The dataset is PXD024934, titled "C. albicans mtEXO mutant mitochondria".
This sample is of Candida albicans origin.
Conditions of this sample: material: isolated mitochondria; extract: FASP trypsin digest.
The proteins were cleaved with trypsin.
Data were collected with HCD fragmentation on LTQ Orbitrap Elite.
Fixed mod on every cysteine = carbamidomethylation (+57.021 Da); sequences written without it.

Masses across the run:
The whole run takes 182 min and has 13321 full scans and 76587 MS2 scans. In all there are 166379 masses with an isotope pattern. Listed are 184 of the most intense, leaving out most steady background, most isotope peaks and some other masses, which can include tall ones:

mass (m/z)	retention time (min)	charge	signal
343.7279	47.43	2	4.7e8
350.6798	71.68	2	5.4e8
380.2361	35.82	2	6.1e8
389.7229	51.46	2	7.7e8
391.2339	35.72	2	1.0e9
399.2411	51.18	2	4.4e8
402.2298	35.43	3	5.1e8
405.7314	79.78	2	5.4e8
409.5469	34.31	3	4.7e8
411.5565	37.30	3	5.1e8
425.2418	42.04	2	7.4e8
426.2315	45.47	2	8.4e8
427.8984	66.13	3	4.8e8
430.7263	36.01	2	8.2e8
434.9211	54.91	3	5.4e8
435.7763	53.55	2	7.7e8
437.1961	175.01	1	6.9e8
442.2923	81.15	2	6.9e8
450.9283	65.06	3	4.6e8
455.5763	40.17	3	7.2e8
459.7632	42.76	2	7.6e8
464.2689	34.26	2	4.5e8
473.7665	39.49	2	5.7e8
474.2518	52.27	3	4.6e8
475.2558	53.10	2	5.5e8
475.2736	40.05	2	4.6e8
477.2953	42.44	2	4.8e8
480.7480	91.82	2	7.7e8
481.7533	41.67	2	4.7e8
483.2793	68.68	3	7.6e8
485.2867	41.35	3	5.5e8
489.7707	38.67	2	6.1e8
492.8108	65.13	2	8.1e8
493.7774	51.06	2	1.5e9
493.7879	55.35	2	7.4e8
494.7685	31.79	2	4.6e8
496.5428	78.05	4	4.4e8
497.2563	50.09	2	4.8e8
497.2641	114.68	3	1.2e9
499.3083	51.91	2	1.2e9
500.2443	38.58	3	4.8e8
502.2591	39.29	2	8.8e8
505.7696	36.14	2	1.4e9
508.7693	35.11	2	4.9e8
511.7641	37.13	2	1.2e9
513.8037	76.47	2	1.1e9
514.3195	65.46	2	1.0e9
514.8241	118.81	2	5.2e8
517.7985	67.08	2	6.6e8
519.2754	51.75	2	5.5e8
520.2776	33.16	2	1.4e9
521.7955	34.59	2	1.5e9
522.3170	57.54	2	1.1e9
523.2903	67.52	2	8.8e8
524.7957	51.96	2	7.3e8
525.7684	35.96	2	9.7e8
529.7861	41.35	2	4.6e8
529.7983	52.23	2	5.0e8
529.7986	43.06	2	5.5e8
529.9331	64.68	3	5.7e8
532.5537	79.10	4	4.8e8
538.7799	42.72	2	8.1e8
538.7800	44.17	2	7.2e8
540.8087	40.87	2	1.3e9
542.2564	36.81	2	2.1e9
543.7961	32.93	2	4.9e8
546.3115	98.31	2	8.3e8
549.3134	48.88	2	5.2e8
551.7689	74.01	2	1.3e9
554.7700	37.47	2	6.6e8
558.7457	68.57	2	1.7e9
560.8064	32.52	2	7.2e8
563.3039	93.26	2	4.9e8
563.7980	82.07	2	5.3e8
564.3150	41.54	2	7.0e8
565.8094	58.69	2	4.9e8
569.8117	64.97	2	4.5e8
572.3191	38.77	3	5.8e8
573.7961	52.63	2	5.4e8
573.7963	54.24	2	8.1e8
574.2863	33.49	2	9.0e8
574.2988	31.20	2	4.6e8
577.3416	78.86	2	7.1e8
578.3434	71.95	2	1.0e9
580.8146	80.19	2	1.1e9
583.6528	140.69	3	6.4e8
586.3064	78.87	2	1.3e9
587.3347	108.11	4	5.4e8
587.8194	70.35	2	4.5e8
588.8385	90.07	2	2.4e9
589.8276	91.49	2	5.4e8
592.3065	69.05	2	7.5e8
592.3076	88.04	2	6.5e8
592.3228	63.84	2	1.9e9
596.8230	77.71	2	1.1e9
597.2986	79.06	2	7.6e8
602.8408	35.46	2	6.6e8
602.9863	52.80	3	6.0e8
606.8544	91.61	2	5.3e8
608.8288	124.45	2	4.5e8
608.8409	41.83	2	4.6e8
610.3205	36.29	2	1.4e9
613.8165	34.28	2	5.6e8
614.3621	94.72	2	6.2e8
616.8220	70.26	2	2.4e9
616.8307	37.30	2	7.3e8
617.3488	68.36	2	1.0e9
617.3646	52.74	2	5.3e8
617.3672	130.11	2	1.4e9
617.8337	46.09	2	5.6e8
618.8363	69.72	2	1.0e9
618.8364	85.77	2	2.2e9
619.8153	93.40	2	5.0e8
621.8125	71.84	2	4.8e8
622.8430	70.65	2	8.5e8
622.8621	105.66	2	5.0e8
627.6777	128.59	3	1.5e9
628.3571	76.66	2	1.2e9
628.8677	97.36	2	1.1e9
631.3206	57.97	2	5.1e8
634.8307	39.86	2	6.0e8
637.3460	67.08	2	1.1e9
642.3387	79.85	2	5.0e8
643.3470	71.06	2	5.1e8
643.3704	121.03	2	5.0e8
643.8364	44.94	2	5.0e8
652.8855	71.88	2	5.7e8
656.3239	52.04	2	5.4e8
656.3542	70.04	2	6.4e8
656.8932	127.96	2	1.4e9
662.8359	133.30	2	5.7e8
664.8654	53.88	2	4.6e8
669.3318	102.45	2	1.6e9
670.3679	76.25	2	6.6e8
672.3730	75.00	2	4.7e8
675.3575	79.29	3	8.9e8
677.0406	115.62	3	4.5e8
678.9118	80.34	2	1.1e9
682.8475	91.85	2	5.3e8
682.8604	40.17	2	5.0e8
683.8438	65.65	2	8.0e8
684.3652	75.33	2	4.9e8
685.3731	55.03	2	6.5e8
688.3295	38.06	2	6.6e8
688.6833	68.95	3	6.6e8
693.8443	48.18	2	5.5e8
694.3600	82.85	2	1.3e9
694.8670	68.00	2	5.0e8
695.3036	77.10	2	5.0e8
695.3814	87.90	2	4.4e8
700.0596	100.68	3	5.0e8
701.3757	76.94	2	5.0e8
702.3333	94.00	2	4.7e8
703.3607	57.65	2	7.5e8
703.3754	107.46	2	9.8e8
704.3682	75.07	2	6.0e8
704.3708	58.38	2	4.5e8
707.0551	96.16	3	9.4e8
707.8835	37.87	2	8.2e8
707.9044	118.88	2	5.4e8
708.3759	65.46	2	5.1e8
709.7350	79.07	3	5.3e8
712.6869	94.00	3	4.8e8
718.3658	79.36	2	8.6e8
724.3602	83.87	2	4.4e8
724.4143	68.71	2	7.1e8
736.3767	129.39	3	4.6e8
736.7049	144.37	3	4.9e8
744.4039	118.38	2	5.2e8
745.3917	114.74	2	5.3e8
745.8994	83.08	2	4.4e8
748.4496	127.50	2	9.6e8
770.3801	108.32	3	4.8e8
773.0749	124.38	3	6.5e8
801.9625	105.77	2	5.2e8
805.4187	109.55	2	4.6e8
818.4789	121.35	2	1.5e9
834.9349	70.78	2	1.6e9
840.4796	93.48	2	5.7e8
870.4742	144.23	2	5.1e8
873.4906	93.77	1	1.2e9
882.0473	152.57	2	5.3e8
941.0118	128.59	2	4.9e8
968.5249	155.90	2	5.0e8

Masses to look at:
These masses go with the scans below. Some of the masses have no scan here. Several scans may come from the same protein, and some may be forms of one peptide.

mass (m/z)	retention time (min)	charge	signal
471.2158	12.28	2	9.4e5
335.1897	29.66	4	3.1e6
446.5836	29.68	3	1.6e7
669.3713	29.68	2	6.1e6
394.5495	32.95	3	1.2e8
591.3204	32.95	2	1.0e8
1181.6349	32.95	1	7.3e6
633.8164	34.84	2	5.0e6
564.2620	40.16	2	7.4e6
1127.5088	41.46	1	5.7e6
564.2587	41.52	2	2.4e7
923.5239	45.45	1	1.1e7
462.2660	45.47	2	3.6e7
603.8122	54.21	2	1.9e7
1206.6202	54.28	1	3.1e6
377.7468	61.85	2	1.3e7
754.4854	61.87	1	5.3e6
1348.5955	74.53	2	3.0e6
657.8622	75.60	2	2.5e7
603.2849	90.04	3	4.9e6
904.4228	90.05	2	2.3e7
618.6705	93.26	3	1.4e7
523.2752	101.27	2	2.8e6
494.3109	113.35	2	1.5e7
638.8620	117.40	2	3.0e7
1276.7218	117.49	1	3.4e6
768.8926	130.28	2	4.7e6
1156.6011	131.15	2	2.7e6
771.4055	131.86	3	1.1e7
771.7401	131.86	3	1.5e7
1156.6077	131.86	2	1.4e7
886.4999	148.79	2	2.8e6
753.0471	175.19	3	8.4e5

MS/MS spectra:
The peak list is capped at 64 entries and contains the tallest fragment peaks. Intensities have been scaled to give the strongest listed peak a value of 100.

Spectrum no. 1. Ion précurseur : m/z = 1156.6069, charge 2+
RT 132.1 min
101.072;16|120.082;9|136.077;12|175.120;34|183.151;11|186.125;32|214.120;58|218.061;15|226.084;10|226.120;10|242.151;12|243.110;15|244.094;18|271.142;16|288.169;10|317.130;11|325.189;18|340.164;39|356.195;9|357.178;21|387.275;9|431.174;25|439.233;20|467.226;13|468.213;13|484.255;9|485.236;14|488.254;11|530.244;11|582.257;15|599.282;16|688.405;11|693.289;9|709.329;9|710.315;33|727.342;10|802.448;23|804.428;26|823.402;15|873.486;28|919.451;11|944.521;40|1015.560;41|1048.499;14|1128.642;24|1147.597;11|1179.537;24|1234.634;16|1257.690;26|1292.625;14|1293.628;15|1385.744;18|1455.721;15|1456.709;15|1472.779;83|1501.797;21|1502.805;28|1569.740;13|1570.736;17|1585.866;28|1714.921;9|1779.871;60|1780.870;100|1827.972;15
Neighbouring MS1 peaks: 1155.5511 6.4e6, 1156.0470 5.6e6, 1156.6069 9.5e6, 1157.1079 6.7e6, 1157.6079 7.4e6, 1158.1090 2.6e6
Potential peptides:
#1 QDLQNQISQELAAANATELVR | 0.99
Protein: Mitochondrial import inner membrane translocase subunit TIM13 (TIM13, Q5AF54)
Ion assignments: 101.072 a1, 175.120 y1, 226.084 b2-H2O, 242.151 internal-LQ, 243.110 internal-QN, 244.094 b2, 356.195 internal-LQN, 357.178 b3, 387.275 y3, 467.226 b4-H2O, 468.213 b4-NH3, 484.255 internal-LQNQ, 485.236 b4, 582.257 b5-NH3, 599.282 b5, 688.405 y6, 709.329 b6-H2O, 710.315 b6-NH3, 727.342 b6, 802.448 y7, 823.402 b7-NH3, 873.486 y8, 944.521 y9, 1015.560 y10, 1128.642 y11, 1147.597 precursor-H2O++, 1257.690 y12, 1385.744 y13, 1472.779 y14, 1585.866 y15, 1779.871 b17-NH3, 1780.870 b17-NH3 M+1, 1827.972 y17
Probable co-eluting peptide: NVGCVPINYLMEDAATAEVSR, 2+, precursor 1155.05. Ions: 214.120 b2, 271.142 b3, 431.174 b4, 530.244 b5, 804.428 y8, 919.451 y9, 1048.499 y10, 1179.537 y11, 1292.625 y12, 1569.740 y14

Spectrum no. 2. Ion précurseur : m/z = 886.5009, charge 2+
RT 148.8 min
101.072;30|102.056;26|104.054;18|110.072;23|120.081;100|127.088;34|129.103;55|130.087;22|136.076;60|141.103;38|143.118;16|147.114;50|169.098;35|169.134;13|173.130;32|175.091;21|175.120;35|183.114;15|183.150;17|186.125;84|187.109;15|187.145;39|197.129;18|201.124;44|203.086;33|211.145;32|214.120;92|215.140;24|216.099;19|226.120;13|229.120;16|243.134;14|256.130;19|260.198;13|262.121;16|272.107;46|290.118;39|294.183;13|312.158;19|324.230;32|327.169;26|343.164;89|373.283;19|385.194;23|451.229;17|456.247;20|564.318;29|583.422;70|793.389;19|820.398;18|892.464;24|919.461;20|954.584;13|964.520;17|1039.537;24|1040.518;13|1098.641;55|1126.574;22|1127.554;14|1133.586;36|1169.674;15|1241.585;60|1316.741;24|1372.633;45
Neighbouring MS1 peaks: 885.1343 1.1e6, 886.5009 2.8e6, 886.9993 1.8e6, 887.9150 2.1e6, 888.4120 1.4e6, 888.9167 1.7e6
Potential peptides:
#1 NVELFNTEEIPILIK | 0.99
Protein: Decapping nuclease RAI1 (RAI1, Q5AAT0)
Ion assignments: 102.056 Imm-E, 120.081 Imm-F, 129.103 y1-H2O, 130.087 y1-NH3, 147.114 y1, 186.125 a2, 214.120 b2, 260.198 y2, 324.230 internal-IPI, 343.164 b3, 373.283 y3, 456.247 b4, 583.422 y5, 954.584 y8, 1169.674 y10, 1316.741 y11

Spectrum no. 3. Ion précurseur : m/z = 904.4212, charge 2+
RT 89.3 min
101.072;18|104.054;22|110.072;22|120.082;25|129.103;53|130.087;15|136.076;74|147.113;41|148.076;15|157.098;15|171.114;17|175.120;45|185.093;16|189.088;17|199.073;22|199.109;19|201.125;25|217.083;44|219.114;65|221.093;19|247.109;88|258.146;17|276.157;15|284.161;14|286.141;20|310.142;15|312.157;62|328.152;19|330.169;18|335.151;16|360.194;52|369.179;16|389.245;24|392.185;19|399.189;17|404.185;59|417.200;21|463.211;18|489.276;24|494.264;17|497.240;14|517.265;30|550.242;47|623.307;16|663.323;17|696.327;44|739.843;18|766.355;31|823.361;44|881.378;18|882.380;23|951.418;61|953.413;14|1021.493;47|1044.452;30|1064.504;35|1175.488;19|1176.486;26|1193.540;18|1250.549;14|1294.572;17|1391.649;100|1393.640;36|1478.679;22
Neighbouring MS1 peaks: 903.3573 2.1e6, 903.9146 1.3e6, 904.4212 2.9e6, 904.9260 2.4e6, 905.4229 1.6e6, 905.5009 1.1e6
Potential peptides:
#1 DTLSPTELQCISQCR | 0.99
Protein: Mitochondrial import inner membrane translocase subunit TIM13 (TIM13, Q5AF54)
Ion assignments: 101.072 Imm-Q, 175.120 y1, 189.088 a2, 199.073 b2-H2O, 217.083 b2, 286.141 internal-SPT, 310.142 internal-PTE-H2O, 312.157 b3-H2O, 328.152 internal-PTE, 330.169 b3, 335.151 y2, 399.189 b4-H2O, 417.200 b4, 463.211 y3, 550.242 y4, 663.323 y5, 696.327 y11++, 739.843 y12++, 823.361 y6, 951.418 y7, 1064.504 y8, 1193.540 y9, 1391.649 y11, 1478.679 y12

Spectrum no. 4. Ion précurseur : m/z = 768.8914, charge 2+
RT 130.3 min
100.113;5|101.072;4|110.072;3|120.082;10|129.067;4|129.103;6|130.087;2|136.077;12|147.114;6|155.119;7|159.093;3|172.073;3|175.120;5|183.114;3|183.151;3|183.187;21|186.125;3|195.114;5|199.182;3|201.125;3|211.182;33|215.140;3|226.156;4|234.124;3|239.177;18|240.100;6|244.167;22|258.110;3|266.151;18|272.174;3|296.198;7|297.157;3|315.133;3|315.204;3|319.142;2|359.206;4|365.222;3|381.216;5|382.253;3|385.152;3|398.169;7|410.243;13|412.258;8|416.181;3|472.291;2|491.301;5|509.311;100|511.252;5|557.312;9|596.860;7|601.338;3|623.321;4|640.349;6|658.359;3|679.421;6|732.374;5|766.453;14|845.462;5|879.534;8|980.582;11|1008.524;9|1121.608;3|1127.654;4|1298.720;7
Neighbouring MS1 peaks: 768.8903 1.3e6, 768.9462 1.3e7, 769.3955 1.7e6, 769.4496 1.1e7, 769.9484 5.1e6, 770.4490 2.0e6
Potential peptides:
#1 [Acetyl]-SQGTLYIMEISPR | 0.99
Protein: Cam1-1p (CAM1-1, A0A1D8PNN8)
Ion assignments: 101.072 Imm-Q, 136.077 Imm-Y, 175.120 y1, 240.100 b2-H2O, 258.110 b2, 272.174 y2, 315.133 b3, 359.206 y3, 398.169 b4-H2O, 416.181 b4, 472.291 y4, 511.252 b5-H2O, 601.338 y5, 640.349 y11++, 732.374 y6, 845.462 y7, 1008.524 y8, 1121.608 y9

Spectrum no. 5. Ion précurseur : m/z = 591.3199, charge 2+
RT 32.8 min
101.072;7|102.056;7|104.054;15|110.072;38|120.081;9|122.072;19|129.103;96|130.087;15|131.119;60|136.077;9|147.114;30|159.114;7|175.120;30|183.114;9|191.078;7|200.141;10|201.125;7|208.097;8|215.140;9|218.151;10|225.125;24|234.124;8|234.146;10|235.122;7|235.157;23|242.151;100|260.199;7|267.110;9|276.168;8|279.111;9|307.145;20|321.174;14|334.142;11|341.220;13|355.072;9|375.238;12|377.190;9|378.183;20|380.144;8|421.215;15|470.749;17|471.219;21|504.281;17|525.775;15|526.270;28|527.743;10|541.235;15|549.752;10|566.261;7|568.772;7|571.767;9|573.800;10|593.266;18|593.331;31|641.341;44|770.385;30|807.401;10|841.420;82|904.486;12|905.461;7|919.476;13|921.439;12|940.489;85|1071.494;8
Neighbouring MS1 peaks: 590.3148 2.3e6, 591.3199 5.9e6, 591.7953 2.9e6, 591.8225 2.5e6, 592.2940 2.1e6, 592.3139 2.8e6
Potential peptides:
#1 LQVAEHEVTR | 0.99
Protein: 37S ribosomal protein MRP2, mitochondrial (MRP2, Q5AJZ7)
Ion assignments: 101.072 Imm-Q, 102.056 Imm-E, 110.072 Imm-H, 175.120 y1, 183.114 internal-VT-H2O, 201.125 internal-VT, 225.125 b2-NH3, 242.151 b2, 267.110 internal-EH, 276.168 y2, 321.174 y5++, 341.220 b3, 375.238 y3, 421.215 y7++, 470.749 y8++, 504.281 y4, 525.775 y9-H2O++, 526.270 y9-NH3++, 641.341 y5, 770.385 y6, 807.401 b7, 841.420 y7, 940.489 y8

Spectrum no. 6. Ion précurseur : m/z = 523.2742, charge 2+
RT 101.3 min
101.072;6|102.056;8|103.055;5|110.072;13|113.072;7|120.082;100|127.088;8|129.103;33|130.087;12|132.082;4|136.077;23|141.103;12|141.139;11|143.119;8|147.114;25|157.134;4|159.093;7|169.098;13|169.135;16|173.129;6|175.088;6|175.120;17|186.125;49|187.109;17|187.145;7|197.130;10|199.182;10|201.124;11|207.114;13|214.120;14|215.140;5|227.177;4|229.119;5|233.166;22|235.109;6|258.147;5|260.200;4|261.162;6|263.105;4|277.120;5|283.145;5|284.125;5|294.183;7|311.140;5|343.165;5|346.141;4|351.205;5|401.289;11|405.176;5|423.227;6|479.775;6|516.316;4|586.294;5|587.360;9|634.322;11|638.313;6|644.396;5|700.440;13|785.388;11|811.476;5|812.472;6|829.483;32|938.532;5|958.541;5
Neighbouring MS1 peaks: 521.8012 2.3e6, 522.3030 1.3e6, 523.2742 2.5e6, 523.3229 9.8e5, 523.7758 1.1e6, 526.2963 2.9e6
Potential peptides:
#1 FLFEQFSK | 0.90
Protein: Phospholipid-transporting ATPase (DRS2, Q5ADR3)
Ion assignments: 101.072 Imm-Q, 102.056 Imm-E, 120.082 Imm-F, 129.103 y1-H2O, 130.087 y1-NH3, 147.114 y1, 233.166 a2, 261.162 b2, 405.176 internal-FEQ, 638.313 y5, 785.388 y6
Probable co-eluting peptide: NVELADLIR, 2+, precursor 521.80. Ions: 175.120 y1, 214.120 b2, 401.289 y3, 516.316 y4, 700.440 y6, 829.483 y7

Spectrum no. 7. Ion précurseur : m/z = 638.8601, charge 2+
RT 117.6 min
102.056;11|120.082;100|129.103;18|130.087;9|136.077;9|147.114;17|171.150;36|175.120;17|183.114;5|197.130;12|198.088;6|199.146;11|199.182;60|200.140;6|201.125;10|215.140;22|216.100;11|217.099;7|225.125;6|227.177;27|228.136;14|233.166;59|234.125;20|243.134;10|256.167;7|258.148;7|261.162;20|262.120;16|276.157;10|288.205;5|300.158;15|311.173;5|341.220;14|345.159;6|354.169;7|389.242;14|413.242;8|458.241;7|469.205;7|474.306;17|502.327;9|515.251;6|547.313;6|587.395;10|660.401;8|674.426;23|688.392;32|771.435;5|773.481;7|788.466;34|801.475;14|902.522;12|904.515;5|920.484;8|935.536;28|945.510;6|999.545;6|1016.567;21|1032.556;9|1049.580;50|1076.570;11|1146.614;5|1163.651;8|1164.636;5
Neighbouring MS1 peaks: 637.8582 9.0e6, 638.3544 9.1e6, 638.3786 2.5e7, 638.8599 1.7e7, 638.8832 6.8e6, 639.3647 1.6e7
Potential peptides:
#1 IFNTIGEILEK | 0.90
Protein: Cam1-1p (CAM1-1, A0A1D8PNN8)
Ion assignments: 102.056 Imm-E, 120.082 Imm-F, 129.103 y1-H2O, 130.087 y1-NH3, 147.114 y1, 233.166 a2, 258.148 y2-H2O, 261.162 b2, 276.157 y2, 300.158 internal-IGE, 389.242 y3, 413.242 internal-IGEI, 458.241 b4-H2O, 502.327 y4, 688.392 y6, 801.475 y7, 902.522 y8, 999.545 y9-NH3, 1016.567 y9, 1146.614 y10-NH3
Probable co-eluting peptide: LLNFNSISVIR, 2+, precursor 638.38. Ions: 175.120 y1, 227.177 b2, 288.205 y2, 341.220 b3, 474.306 y4, 587.395 y5, 674.426 y6, 788.466 y7, 935.536 y8, 1049.580 y9

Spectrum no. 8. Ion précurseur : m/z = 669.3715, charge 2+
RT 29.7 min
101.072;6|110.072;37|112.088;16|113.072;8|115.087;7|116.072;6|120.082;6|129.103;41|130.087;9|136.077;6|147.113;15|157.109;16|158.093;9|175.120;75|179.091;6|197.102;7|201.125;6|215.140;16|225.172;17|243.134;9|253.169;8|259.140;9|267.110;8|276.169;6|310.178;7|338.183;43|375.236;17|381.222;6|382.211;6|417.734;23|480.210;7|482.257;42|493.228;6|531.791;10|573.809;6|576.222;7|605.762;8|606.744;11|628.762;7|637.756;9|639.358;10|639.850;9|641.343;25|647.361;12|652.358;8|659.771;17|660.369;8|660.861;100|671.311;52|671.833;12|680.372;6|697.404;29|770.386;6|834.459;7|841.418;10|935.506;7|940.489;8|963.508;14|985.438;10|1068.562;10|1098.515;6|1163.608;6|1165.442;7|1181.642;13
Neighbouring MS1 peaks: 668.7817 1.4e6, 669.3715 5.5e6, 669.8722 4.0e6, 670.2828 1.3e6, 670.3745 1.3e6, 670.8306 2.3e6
Compared with scan 5, this peptide measures about 156.10 Da heavier. The peaks in common include scan 5's y1, y2, y3, y5, y6, y7 and y8. Shifted by that mass: scan 5's b7 to 963.508 (b8 here).
Potential peptides:
#1 RLQVAEHEVTR | 0.99
Protein: 37S ribosomal protein MRP2, mitochondrial (MRP2, Q5AJZ7)
Ion assignments: 101.072 Imm-Q, 110.072 Imm-H, 112.088 Imm-R-NH3, 157.109 y1-H2O, 158.093 y1-NH3, 175.120 y1, 201.125 internal-VT, 253.169 b2-NH3, 259.140 y2-NH3, 267.110 internal-EH, 276.169 y2, 375.236 y3, 381.222 b3-NH3, 417.734 b7++, 482.257 b8++, 531.791 b9++, 573.809 b10-NH3++, 641.343 y5, 660.369 precursor-H2O++, 660.861 precursor-NH3++, 680.372 b6-NH3, 697.404 b6, 770.386 y6, 834.459 b7, 841.418 y7, 935.506 a8, 940.489 y8, 963.508 b8, 1068.562 y9, 1163.608 b10, 1181.642 y10

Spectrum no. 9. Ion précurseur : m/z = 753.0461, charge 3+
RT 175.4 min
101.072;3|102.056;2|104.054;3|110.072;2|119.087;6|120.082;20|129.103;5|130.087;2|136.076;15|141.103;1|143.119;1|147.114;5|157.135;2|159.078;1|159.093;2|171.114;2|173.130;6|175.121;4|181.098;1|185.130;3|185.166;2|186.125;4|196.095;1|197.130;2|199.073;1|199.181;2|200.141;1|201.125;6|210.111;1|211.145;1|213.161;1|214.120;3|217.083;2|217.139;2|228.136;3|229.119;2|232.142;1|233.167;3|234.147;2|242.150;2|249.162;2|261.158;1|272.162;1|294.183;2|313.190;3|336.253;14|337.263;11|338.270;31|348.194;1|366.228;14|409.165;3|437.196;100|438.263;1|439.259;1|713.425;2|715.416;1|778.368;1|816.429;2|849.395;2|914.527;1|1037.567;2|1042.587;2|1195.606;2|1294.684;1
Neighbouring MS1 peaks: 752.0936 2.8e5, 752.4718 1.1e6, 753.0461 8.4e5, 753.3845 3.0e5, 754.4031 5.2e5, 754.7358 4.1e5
Potential peptides: unassigned

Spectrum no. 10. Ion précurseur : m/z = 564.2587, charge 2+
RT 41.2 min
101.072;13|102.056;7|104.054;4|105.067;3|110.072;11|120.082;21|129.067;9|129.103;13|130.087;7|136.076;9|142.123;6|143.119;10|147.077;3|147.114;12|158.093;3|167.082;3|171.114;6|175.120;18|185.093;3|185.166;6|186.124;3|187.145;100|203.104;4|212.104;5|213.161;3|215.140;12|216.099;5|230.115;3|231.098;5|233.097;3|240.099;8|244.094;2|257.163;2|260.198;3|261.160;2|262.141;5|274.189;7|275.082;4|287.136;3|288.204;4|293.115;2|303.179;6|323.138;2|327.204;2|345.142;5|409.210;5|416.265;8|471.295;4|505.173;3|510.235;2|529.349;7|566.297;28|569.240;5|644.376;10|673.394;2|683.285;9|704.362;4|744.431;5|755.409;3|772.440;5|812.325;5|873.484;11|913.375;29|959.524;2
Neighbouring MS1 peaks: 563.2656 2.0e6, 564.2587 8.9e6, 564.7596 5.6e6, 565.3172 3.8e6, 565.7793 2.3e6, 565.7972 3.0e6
Potential peptides:
#1 TITENCFDK | 0.99
Protein: Mitochondrial import inner membrane translocase subunit TIM13 (TIM13, Q5AF54)
Ion assignments: 102.056 Imm-E, 120.082 Imm-F, 129.103 y1-H2O, 130.087 y1-NH3, 147.114 y1, 187.145 a2, 203.104 internal-TE-CO, 215.140 b2, 216.099 internal-EN-CO, 231.098 internal-TE, 244.094 internal-EN, 262.141 y2, 275.082 internal-NC, 345.142 internal-TEN, 409.210 y3, 505.173 internal-TENC, 569.240 y4, 683.285 y5, 812.325 y6, 913.375 y7

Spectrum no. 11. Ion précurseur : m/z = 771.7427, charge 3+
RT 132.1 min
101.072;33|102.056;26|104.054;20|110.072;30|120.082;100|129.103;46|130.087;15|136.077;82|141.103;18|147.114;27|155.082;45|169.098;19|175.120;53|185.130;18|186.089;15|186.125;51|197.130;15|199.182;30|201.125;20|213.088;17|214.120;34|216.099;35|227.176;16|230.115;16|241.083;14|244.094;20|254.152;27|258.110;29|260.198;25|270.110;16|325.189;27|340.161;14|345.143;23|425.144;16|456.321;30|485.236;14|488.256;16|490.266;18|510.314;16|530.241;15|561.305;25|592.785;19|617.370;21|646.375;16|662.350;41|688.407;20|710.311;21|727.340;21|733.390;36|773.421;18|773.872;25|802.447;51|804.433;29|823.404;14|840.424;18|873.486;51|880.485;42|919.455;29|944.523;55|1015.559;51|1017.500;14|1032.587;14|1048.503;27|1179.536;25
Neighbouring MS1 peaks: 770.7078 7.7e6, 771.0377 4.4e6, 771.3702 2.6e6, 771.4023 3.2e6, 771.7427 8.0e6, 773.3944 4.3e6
Potential peptides:
#1 QDLQNQISQELAAANATELVR with an M+1 precursor | 0.90
Protein: Mitochondrial import inner membrane translocase subunit TIM13 (TIM13, Q5AF54)
Ion assignments: 101.072 a1, 102.056 Imm-E, 175.120 y1, 214.120 internal-AAA, 216.099 a2, 244.094 b2, 345.143 internal-SQE, 485.236 b4, 617.370 y5, 688.407 y6, 710.311 b6-NH3, 727.340 b6, 802.447 y7, 823.404 b7-NH3, 840.424 b7, 873.486 y8, 944.523 y9, 1015.559 y10

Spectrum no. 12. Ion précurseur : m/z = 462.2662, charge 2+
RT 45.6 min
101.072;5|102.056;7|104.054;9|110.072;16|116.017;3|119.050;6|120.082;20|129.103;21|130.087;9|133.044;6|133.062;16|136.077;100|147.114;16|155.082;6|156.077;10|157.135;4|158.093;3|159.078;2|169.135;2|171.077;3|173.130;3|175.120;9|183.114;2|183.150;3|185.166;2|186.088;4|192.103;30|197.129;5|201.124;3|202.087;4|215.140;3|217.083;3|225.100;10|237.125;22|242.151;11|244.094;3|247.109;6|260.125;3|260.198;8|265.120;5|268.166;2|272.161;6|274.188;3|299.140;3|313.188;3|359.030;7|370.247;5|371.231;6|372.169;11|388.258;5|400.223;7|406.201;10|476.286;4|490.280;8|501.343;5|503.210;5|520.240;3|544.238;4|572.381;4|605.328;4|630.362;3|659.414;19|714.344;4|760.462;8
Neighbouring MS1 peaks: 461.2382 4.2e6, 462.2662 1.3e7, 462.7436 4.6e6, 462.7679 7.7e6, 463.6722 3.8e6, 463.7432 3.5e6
Potential peptides:
#1 YTSAIQIK | 0.99
Protein: 37S ribosomal protein MRP2, mitochondrial (MRP2, Q5AJZ7)
Ion assignments: 101.072 Imm-Q, 129.103 y1-H2O, 130.087 y1-NH3, 136.077 Imm-Y, 147.114 y1, 237.125 a2, 247.109 b2-H2O, 260.125 internal-TSA, 260.198 y2, 265.120 b2, 272.161 internal-SAI, 313.188 internal-AIQ, 370.247 y3-H2O, 371.231 y3-NH3, 388.258 y3, 400.223 internal-SAIQ, 501.343 y4, 572.381 y5, 659.414 y6, 760.462 y7

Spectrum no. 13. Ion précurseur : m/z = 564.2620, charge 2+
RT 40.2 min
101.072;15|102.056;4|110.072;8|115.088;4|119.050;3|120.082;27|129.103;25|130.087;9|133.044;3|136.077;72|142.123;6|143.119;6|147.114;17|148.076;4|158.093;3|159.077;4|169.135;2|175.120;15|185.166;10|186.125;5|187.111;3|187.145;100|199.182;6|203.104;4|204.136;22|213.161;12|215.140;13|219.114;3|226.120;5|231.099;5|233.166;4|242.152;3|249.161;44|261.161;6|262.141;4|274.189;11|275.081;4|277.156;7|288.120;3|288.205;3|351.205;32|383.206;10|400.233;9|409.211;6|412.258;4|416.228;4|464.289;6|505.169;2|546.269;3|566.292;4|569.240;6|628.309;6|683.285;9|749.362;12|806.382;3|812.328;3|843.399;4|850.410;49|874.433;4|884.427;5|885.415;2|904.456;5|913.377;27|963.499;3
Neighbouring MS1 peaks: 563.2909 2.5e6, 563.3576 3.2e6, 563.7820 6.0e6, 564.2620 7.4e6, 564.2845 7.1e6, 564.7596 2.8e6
Same precursor as scan 10. Recurring here: that scan's b2, y1, y2, y3, y4, y5, y6 and y7.
Potential peptides:
#1 TITENCFDK | 0.90
Protein: Mitochondrial import inner membrane translocase subunit TIM13 (TIM13, Q5AF54)
Ion assignments: 102.056 Imm-E, 120.082 Imm-F, 129.103 y1-H2O, 130.087 y1-NH3, 133.044 Imm-C(cam), 147.114 y1, 187.145 a2, 215.140 b2, 262.141 y2, 409.211 y3, 569.240 y4, 683.285 y5, 812.328 y6, 913.377 y7

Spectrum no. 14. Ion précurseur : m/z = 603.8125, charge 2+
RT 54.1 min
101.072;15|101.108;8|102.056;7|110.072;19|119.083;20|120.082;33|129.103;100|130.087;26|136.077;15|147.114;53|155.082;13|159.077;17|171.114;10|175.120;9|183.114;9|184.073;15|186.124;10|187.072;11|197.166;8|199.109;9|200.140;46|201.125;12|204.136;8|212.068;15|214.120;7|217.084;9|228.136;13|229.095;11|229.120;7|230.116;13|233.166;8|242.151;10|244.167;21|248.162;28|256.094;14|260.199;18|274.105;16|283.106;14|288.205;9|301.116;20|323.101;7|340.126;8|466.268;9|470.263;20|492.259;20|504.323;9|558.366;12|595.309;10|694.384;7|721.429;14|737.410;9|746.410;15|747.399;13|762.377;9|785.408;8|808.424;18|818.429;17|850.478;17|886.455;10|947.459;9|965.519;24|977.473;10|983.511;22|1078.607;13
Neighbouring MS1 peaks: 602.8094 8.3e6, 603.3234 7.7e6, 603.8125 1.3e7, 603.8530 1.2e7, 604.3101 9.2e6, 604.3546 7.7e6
Potential peptides:
#1 NNQEYANIIK | 0.99
Protein: Cam1-1p (CAM1-1, A0A1D8PNN8)
Ion assignments: 101.072 Imm-Q, 101.108 Imm-K, 102.056 Imm-E, 129.103 y1-H2O, 130.087 y1-NH3, 136.077 Imm-Y, 147.114 y1, 212.068 b2-NH3, 229.095 b2, 260.199 y2, 340.126 b3-NH3, 558.366 y5, 721.429 y6, 850.478 y7

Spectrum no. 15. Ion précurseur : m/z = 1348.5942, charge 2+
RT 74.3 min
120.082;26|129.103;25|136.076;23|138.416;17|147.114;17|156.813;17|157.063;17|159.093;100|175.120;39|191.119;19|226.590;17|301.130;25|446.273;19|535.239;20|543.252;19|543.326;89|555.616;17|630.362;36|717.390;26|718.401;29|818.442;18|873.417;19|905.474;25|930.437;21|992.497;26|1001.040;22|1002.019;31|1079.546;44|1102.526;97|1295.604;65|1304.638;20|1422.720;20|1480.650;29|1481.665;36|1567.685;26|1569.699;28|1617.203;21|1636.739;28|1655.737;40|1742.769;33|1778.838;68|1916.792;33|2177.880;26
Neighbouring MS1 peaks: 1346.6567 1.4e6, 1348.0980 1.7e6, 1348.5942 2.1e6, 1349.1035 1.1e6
Potential peptides:
#1 AFWNSSSSSSSSGQ[Deamidated]TDSSSTSSPASLR | 0.95
Protein: Mitochondrial import inner membrane translocase subunit TIM13 (TIM13, Q5AF54)
Ion assignments: 120.082 Imm-F, 159.093 Imm-W, 175.120 y1, 191.119 a2, 301.130 internal-WN, 446.273 y4, 543.326 y5, 630.362 y6, 717.390 y7, 818.442 y8, 905.474 y9, 992.497 y10, 1079.546 y11, 1295.604 y13, 1481.665 y15, 1655.737 y17, 1742.769 y18

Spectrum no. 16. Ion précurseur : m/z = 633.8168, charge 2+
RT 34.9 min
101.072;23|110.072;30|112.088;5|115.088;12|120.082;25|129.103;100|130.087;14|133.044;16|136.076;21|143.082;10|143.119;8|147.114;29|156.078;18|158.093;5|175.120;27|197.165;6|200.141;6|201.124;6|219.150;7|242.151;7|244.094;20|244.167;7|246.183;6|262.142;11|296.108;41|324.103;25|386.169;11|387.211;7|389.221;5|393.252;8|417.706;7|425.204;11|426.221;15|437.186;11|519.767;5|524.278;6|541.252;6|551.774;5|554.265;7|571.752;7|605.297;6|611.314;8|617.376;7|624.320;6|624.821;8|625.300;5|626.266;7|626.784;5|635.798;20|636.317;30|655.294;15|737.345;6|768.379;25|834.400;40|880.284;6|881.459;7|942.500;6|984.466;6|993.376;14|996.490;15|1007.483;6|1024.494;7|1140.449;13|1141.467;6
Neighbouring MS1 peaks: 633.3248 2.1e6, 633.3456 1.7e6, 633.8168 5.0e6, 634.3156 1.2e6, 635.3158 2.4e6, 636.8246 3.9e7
Potential peptides:
#1 AAQDILNDHNR | 0.99
Protein: Cdl1p (CDL1, A0A1D8PM79)
Ion assignments: 101.072 Imm-Q, 110.072 Imm-H, 112.088 Imm-R-NH3, 115.088 a2, 143.082 b2, 158.093 y1-NH3, 175.120 y1, 386.169 b4, 426.221 y3, 541.252 y4, 554.265 y9-NH3++, 625.300 precursor-NH3++, 655.294 y5, 768.379 y6, 881.459 y7, 996.490 y8

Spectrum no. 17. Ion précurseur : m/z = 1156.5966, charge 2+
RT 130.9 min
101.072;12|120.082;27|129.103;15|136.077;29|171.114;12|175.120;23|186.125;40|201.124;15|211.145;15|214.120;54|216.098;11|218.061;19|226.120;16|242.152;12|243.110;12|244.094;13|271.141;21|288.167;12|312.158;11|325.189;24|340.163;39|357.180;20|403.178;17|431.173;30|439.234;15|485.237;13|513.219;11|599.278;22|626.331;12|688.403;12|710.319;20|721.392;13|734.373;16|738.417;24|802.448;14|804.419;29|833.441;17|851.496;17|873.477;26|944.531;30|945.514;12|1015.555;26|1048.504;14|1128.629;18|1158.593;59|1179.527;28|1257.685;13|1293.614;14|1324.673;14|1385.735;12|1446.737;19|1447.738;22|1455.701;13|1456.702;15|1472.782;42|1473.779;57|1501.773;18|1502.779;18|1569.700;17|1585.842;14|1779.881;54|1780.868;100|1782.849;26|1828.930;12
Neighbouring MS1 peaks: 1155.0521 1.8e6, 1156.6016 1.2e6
Same precursor as scan 1. Shared peaks include scan 1's y8, y9, y10, y11, y12, y13, y14 and y15.
Potential peptides:
#1 QDLQNQISQELAAANATELVR | 0.99
Protein: Mitochondrial import inner membrane translocase subunit TIM13 (TIM13, Q5AF54)
Ion assignments: 101.072 a1, 175.120 y1, 214.120 internal-AAA, 216.098 a2, 244.094 b2, 357.180 b3, 485.237 b4, 599.278 b5, 688.403 y6, 710.319 b6-NH3, 802.448 y7, 873.477 y8, 944.531 y9, 1015.555 y10, 1128.629 y11, 1257.685 y12, 1385.735 y13, 1472.782 y14, 1473.779 y14 M+1, 1585.842 y15, 1779.881 b17-NH3

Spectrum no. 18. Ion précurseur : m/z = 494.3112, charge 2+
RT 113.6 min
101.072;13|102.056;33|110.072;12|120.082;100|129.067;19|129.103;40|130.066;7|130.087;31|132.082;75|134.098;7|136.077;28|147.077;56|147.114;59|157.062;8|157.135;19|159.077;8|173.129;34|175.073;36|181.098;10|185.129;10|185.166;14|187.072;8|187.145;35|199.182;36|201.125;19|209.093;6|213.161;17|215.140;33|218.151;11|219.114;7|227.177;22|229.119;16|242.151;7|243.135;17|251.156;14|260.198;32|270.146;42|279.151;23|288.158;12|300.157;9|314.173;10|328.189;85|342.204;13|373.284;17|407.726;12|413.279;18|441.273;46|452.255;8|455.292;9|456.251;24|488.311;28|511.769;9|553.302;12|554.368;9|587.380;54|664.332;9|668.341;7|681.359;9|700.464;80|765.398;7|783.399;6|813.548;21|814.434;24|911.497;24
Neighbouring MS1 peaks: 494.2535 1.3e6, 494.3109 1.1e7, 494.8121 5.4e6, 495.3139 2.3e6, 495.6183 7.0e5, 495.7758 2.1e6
Potential peptides:
#1 SSILVDLIK | 0.99
Protein: Cam1-1p (CAM1-1, A0A1D8PNN8)
Ion assignments: 129.103 y1-H2O, 130.087 y1-NH3, 147.077 a2, 147.114 y1, 157.062 b2-H2O, 175.073 b2, 260.198 y2, 270.146 b3-H2O, 288.158 b3, 328.189 internal-LVD, 342.204 internal-DLI, 373.284 y3, 413.279 internal-SILV, 441.273 internal-ILVD, 488.311 y4, 587.380 y5, 700.464 y6, 813.548 y7

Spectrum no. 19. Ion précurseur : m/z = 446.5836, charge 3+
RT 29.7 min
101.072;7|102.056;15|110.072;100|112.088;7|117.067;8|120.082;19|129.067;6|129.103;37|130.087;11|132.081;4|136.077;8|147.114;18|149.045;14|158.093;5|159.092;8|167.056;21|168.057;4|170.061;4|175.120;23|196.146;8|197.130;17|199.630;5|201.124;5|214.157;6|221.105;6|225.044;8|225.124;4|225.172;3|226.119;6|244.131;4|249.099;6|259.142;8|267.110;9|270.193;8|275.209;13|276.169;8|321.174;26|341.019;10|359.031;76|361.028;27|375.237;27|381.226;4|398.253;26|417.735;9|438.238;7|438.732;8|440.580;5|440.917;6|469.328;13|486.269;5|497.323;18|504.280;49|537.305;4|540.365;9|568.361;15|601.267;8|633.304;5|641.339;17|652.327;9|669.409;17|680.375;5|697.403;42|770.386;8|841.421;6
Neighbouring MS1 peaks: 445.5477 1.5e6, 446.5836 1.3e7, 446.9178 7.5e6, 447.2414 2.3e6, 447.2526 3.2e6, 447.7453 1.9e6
The same neutral mass as scan 8, in a different charge state and at about the same time. Shared peaks include that scan's b6, b7++, y1, y2, y3, y5, y6 and y7.
Potential peptides:
#1 RLQVAEHEVTR | 0.99
Protein: 37S ribosomal protein MRP2, mitochondrial (MRP2, Q5AJZ7)
Ion assignments: 101.072 Imm-Q, 102.056 Imm-E, 110.072 Imm-H, 112.088 Imm-R-NH3, 158.093 y1-NH3, 175.120 y1, 199.630 b3++, 201.124 internal-VT, 244.131 y4-NH3++, 249.099 internal-EH-H2O, 259.142 y2-NH3, 267.110 internal-EH, 270.193 b2, 276.169 y2, 321.174 y5++, 375.237 y3, 381.226 b3-NH3, 398.253 b3, 417.735 b7++, 440.580 precursor-H2O+++, 440.917 precursor-H2O+++ M+1, 469.328 a4, 486.269 y4-H2O, 497.323 b4, 504.280 y4, 540.365 a5, 568.361 b5, 641.339 y5, 669.409 a6, 680.375 b6-NH3, 697.403 b6, 770.386 y6, 841.421 y7

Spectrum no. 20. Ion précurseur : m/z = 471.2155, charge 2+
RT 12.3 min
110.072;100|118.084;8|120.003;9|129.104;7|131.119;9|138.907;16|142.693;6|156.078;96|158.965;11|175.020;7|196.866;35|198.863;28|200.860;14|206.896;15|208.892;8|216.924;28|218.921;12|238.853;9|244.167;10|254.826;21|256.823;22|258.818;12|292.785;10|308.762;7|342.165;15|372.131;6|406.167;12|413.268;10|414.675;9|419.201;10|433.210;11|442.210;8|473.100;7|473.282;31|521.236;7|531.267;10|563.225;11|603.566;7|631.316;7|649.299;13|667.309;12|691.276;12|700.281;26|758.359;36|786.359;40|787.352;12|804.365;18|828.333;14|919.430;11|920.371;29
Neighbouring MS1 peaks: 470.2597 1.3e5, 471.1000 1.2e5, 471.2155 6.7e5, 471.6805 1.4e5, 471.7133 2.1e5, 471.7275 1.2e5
Potential peptides:
#1 IQQEQHH with a sodium ion in place of a proton (+21.982 Da) (unlocalised) | 0.90
Protein: Mitochondrial import inner membrane translocase subunit TIM13 (TIM13, Q5AF54)
Ion assignments: 110.072 Imm-H, 156.078 y1, 414.675 y6++, 521.236 b4, 649.299 b5, 700.281 y5, 758.359 a6, 786.359 b6, 828.333 y6

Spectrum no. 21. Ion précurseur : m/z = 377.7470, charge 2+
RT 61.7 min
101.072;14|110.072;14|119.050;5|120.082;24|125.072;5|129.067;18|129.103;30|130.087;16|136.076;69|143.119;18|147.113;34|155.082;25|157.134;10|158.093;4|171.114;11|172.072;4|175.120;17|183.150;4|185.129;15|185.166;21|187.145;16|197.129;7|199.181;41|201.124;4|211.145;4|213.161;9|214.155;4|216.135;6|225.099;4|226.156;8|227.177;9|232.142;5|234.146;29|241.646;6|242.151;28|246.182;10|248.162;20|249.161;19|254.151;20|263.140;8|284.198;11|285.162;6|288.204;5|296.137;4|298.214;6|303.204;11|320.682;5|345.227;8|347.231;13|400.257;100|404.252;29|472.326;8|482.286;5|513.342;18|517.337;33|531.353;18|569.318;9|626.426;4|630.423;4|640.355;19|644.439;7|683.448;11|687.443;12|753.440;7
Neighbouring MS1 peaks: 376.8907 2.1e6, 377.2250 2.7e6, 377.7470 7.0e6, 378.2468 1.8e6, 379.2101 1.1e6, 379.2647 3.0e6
Potential peptides:
#1 AGLIPGVK | 0.99
Protein: 37S ribosomal protein MRP2, mitochondrial (MRP2, Q5AJZ7)
Ion assignments: 101.072 a2, 129.067 b2, 129.103 y1-H2O, 130.087 y1-NH3, 147.113 y1, 214.155 a3, 242.151 b3, 246.182 y2, 254.151 internal-PGV, 284.198 internal-GLI, 303.204 y3, 400.257 y4, 513.342 y5, 626.426 y6, 683.448 y7

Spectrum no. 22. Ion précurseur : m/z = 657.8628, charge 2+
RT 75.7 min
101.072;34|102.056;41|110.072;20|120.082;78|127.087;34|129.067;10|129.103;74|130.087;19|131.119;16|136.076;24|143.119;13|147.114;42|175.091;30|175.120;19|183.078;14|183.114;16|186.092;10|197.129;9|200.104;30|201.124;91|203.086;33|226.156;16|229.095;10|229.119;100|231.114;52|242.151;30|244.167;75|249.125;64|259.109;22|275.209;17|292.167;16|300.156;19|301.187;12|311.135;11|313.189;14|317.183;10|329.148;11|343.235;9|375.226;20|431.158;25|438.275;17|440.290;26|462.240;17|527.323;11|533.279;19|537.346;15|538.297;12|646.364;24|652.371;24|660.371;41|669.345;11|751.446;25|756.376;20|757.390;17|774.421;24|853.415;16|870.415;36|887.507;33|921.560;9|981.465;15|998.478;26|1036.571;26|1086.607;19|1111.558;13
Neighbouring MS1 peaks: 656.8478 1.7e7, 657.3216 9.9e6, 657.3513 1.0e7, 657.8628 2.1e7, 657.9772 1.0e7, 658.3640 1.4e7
Potential peptides:
#1 VEAQLQLASMPK | 0.99
Protein: 37S ribosomal protein MRP2, mitochondrial (MRP2, Q5AJZ7)
Ion assignments: 101.072 Imm-Q, 102.056 Imm-E, 129.103 y1-H2O, 130.087 y1-NH3, 147.114 y1, 201.124 a2, 226.156 y2-H2O, 229.119 b2, 244.167 y2, 300.156 b3, 311.135 internal-EAQ-H2O, 313.189 internal-AQL, 329.148 internal-EAQ, 462.240 y4, 533.279 y5, 646.364 y6, 757.390 y7-NH3, 774.421 y7, 887.507 y8, 1086.607 y10
Probable co-eluting peptide: AMLQNSMSLYR, 2+, precursor 657.32. Ions: 175.120 y1, 203.086 b2, 538.297 y4, 669.345 y5, 756.376 y6, 870.415 y7, 998.478 y8, 1111.558 y9

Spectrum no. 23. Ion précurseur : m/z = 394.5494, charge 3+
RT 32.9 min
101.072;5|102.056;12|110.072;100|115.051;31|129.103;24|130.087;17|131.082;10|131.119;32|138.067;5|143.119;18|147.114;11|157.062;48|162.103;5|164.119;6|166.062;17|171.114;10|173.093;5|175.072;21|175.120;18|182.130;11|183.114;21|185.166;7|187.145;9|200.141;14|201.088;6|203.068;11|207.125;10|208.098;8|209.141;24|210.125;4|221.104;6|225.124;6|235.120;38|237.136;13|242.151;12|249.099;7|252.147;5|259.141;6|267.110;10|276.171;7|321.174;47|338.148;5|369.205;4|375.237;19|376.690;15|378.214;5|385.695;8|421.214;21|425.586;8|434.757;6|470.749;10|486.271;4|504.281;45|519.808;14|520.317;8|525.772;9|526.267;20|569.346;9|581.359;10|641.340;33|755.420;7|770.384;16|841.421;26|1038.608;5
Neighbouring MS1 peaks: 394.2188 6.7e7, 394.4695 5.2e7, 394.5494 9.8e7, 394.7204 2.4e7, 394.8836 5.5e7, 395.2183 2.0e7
The same neutral mass as scan 5, in a different charge state and at about the same time. Recurring here: that scan's y3, y4, y5, y5++, y6, y7, y7++ and y8++.
Potential peptides:
#1 LQVAEHEVTR | 0.99
Protein: 37S ribosomal protein MRP2, mitochondrial (MRP2, Q5AJZ7)
Ion assignments: 101.072 Imm-Q, 102.056 Imm-E, 110.072 Imm-H, 143.119 internal-VA-CO, 171.114 internal-VA, 173.093 internal-AE-CO, 175.120 y1, 201.088 internal-AE, 225.124 b2-NH3, 242.151 b2, 249.099 internal-EH-H2O, 259.141 y2-NH3, 267.110 internal-EH, 276.171 y2, 321.174 y5++, 338.148 internal-AEH, 375.237 y3, 376.690 y6-H2O++, 385.695 y6++, 421.214 y7++, 470.749 y8++, 486.271 y4-H2O, 504.281 y4, 525.772 y9-H2O++, 526.267 y9-NH3++, 641.340 y5, 770.384 y6, 841.421 y7

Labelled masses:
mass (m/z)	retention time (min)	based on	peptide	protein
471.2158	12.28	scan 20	IQQEQHH + a sodium ion in place of a proton (+21.982 Da) (site open)	TIM13
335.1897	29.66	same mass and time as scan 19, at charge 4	RLQVAEHEVTR	MRP2
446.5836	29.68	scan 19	RLQVAEHEVTR	MRP2
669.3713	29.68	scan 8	RLQVAEHEVTR	MRP2
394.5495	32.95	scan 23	LQVAEHEVTR	MRP2
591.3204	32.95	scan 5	LQVAEHEVTR	MRP2
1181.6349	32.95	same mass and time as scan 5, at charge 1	LQVAEHEVTR	MRP2
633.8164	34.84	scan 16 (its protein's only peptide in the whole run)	AAQDILNDHNR	CDL1 (rests on one peptide)
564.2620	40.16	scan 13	TITENCFDK	TIM13
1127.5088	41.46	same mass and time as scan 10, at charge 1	TITENCFDK	TIM13
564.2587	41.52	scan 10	TITENCFDK	TIM13
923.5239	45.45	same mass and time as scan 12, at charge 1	YTSAIQIK	MRP2
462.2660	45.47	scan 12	YTSAIQIK	MRP2
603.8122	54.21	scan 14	NNQEYANIIK	CAM1-1
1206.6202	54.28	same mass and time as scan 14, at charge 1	NNQEYANIIK	CAM1-1
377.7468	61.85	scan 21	AGLIPGVK	MRP2
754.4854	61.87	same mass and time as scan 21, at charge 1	AGLIPGVK	MRP2
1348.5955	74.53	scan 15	AFWNSSSSSSSSGQ[Deamidated]TDSSSTSSPASLR	TIM13
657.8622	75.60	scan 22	VEAQLQLASMPK	MRP2
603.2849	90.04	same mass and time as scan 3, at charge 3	DTLSPTELQCISQCR	TIM13
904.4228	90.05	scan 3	DTLSPTELQCISQCR	TIM13
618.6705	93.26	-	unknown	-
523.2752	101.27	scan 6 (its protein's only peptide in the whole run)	FLFEQFSK	DRS2 (rests on one peptide)
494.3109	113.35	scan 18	SSILVDLIK	CAM1-1
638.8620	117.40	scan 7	IFNTIGEILEK	CAM1-1
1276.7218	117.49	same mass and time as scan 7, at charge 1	IFNTIGEILEK	CAM1-1
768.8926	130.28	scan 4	[Acetyl]-SQGTLYIMEISPR	CAM1-1
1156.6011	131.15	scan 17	QDLQNQISQELAAANATELVR	TIM13
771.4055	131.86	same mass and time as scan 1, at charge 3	QDLQNQISQELAAANATELVR	TIM13
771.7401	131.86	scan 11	QDLQNQISQELAAANATELVR with an M+1 precursor	TIM13
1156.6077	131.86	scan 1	QDLQNQISQELAAANATELVR	TIM13
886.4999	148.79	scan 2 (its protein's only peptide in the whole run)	NVELFNTEEIPILIK	RAI1 (rests on one peptide)
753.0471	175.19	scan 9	unknown	-

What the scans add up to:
- Scans 1, 3, 10, 11, 13, 15, 17 and 20: 5 peptides of Mitochondrial import inner membrane translocase subunit TIM13 (TIM13, Q5AF54). These scans cover residues 2-28, 34-63, 70-84 and 102-108 of its 108 residues.
- Scans 4, 7, 14 and 18: 4 peptides of Cam1-1p (CAM1-1, A0A1D8PNN8). These scans cover residues 2-23, 83-92 and 129-139 of its 418 residues.
- Scans 5, 8, 12, 19, 21, 22 and 23: 5 peptides of 37S ribosomal protein MRP2, mitochondrial (MRP2, Q5AJZ7). These scans cover residues 28-38, 56-75 and 104-111 of its 115 residues.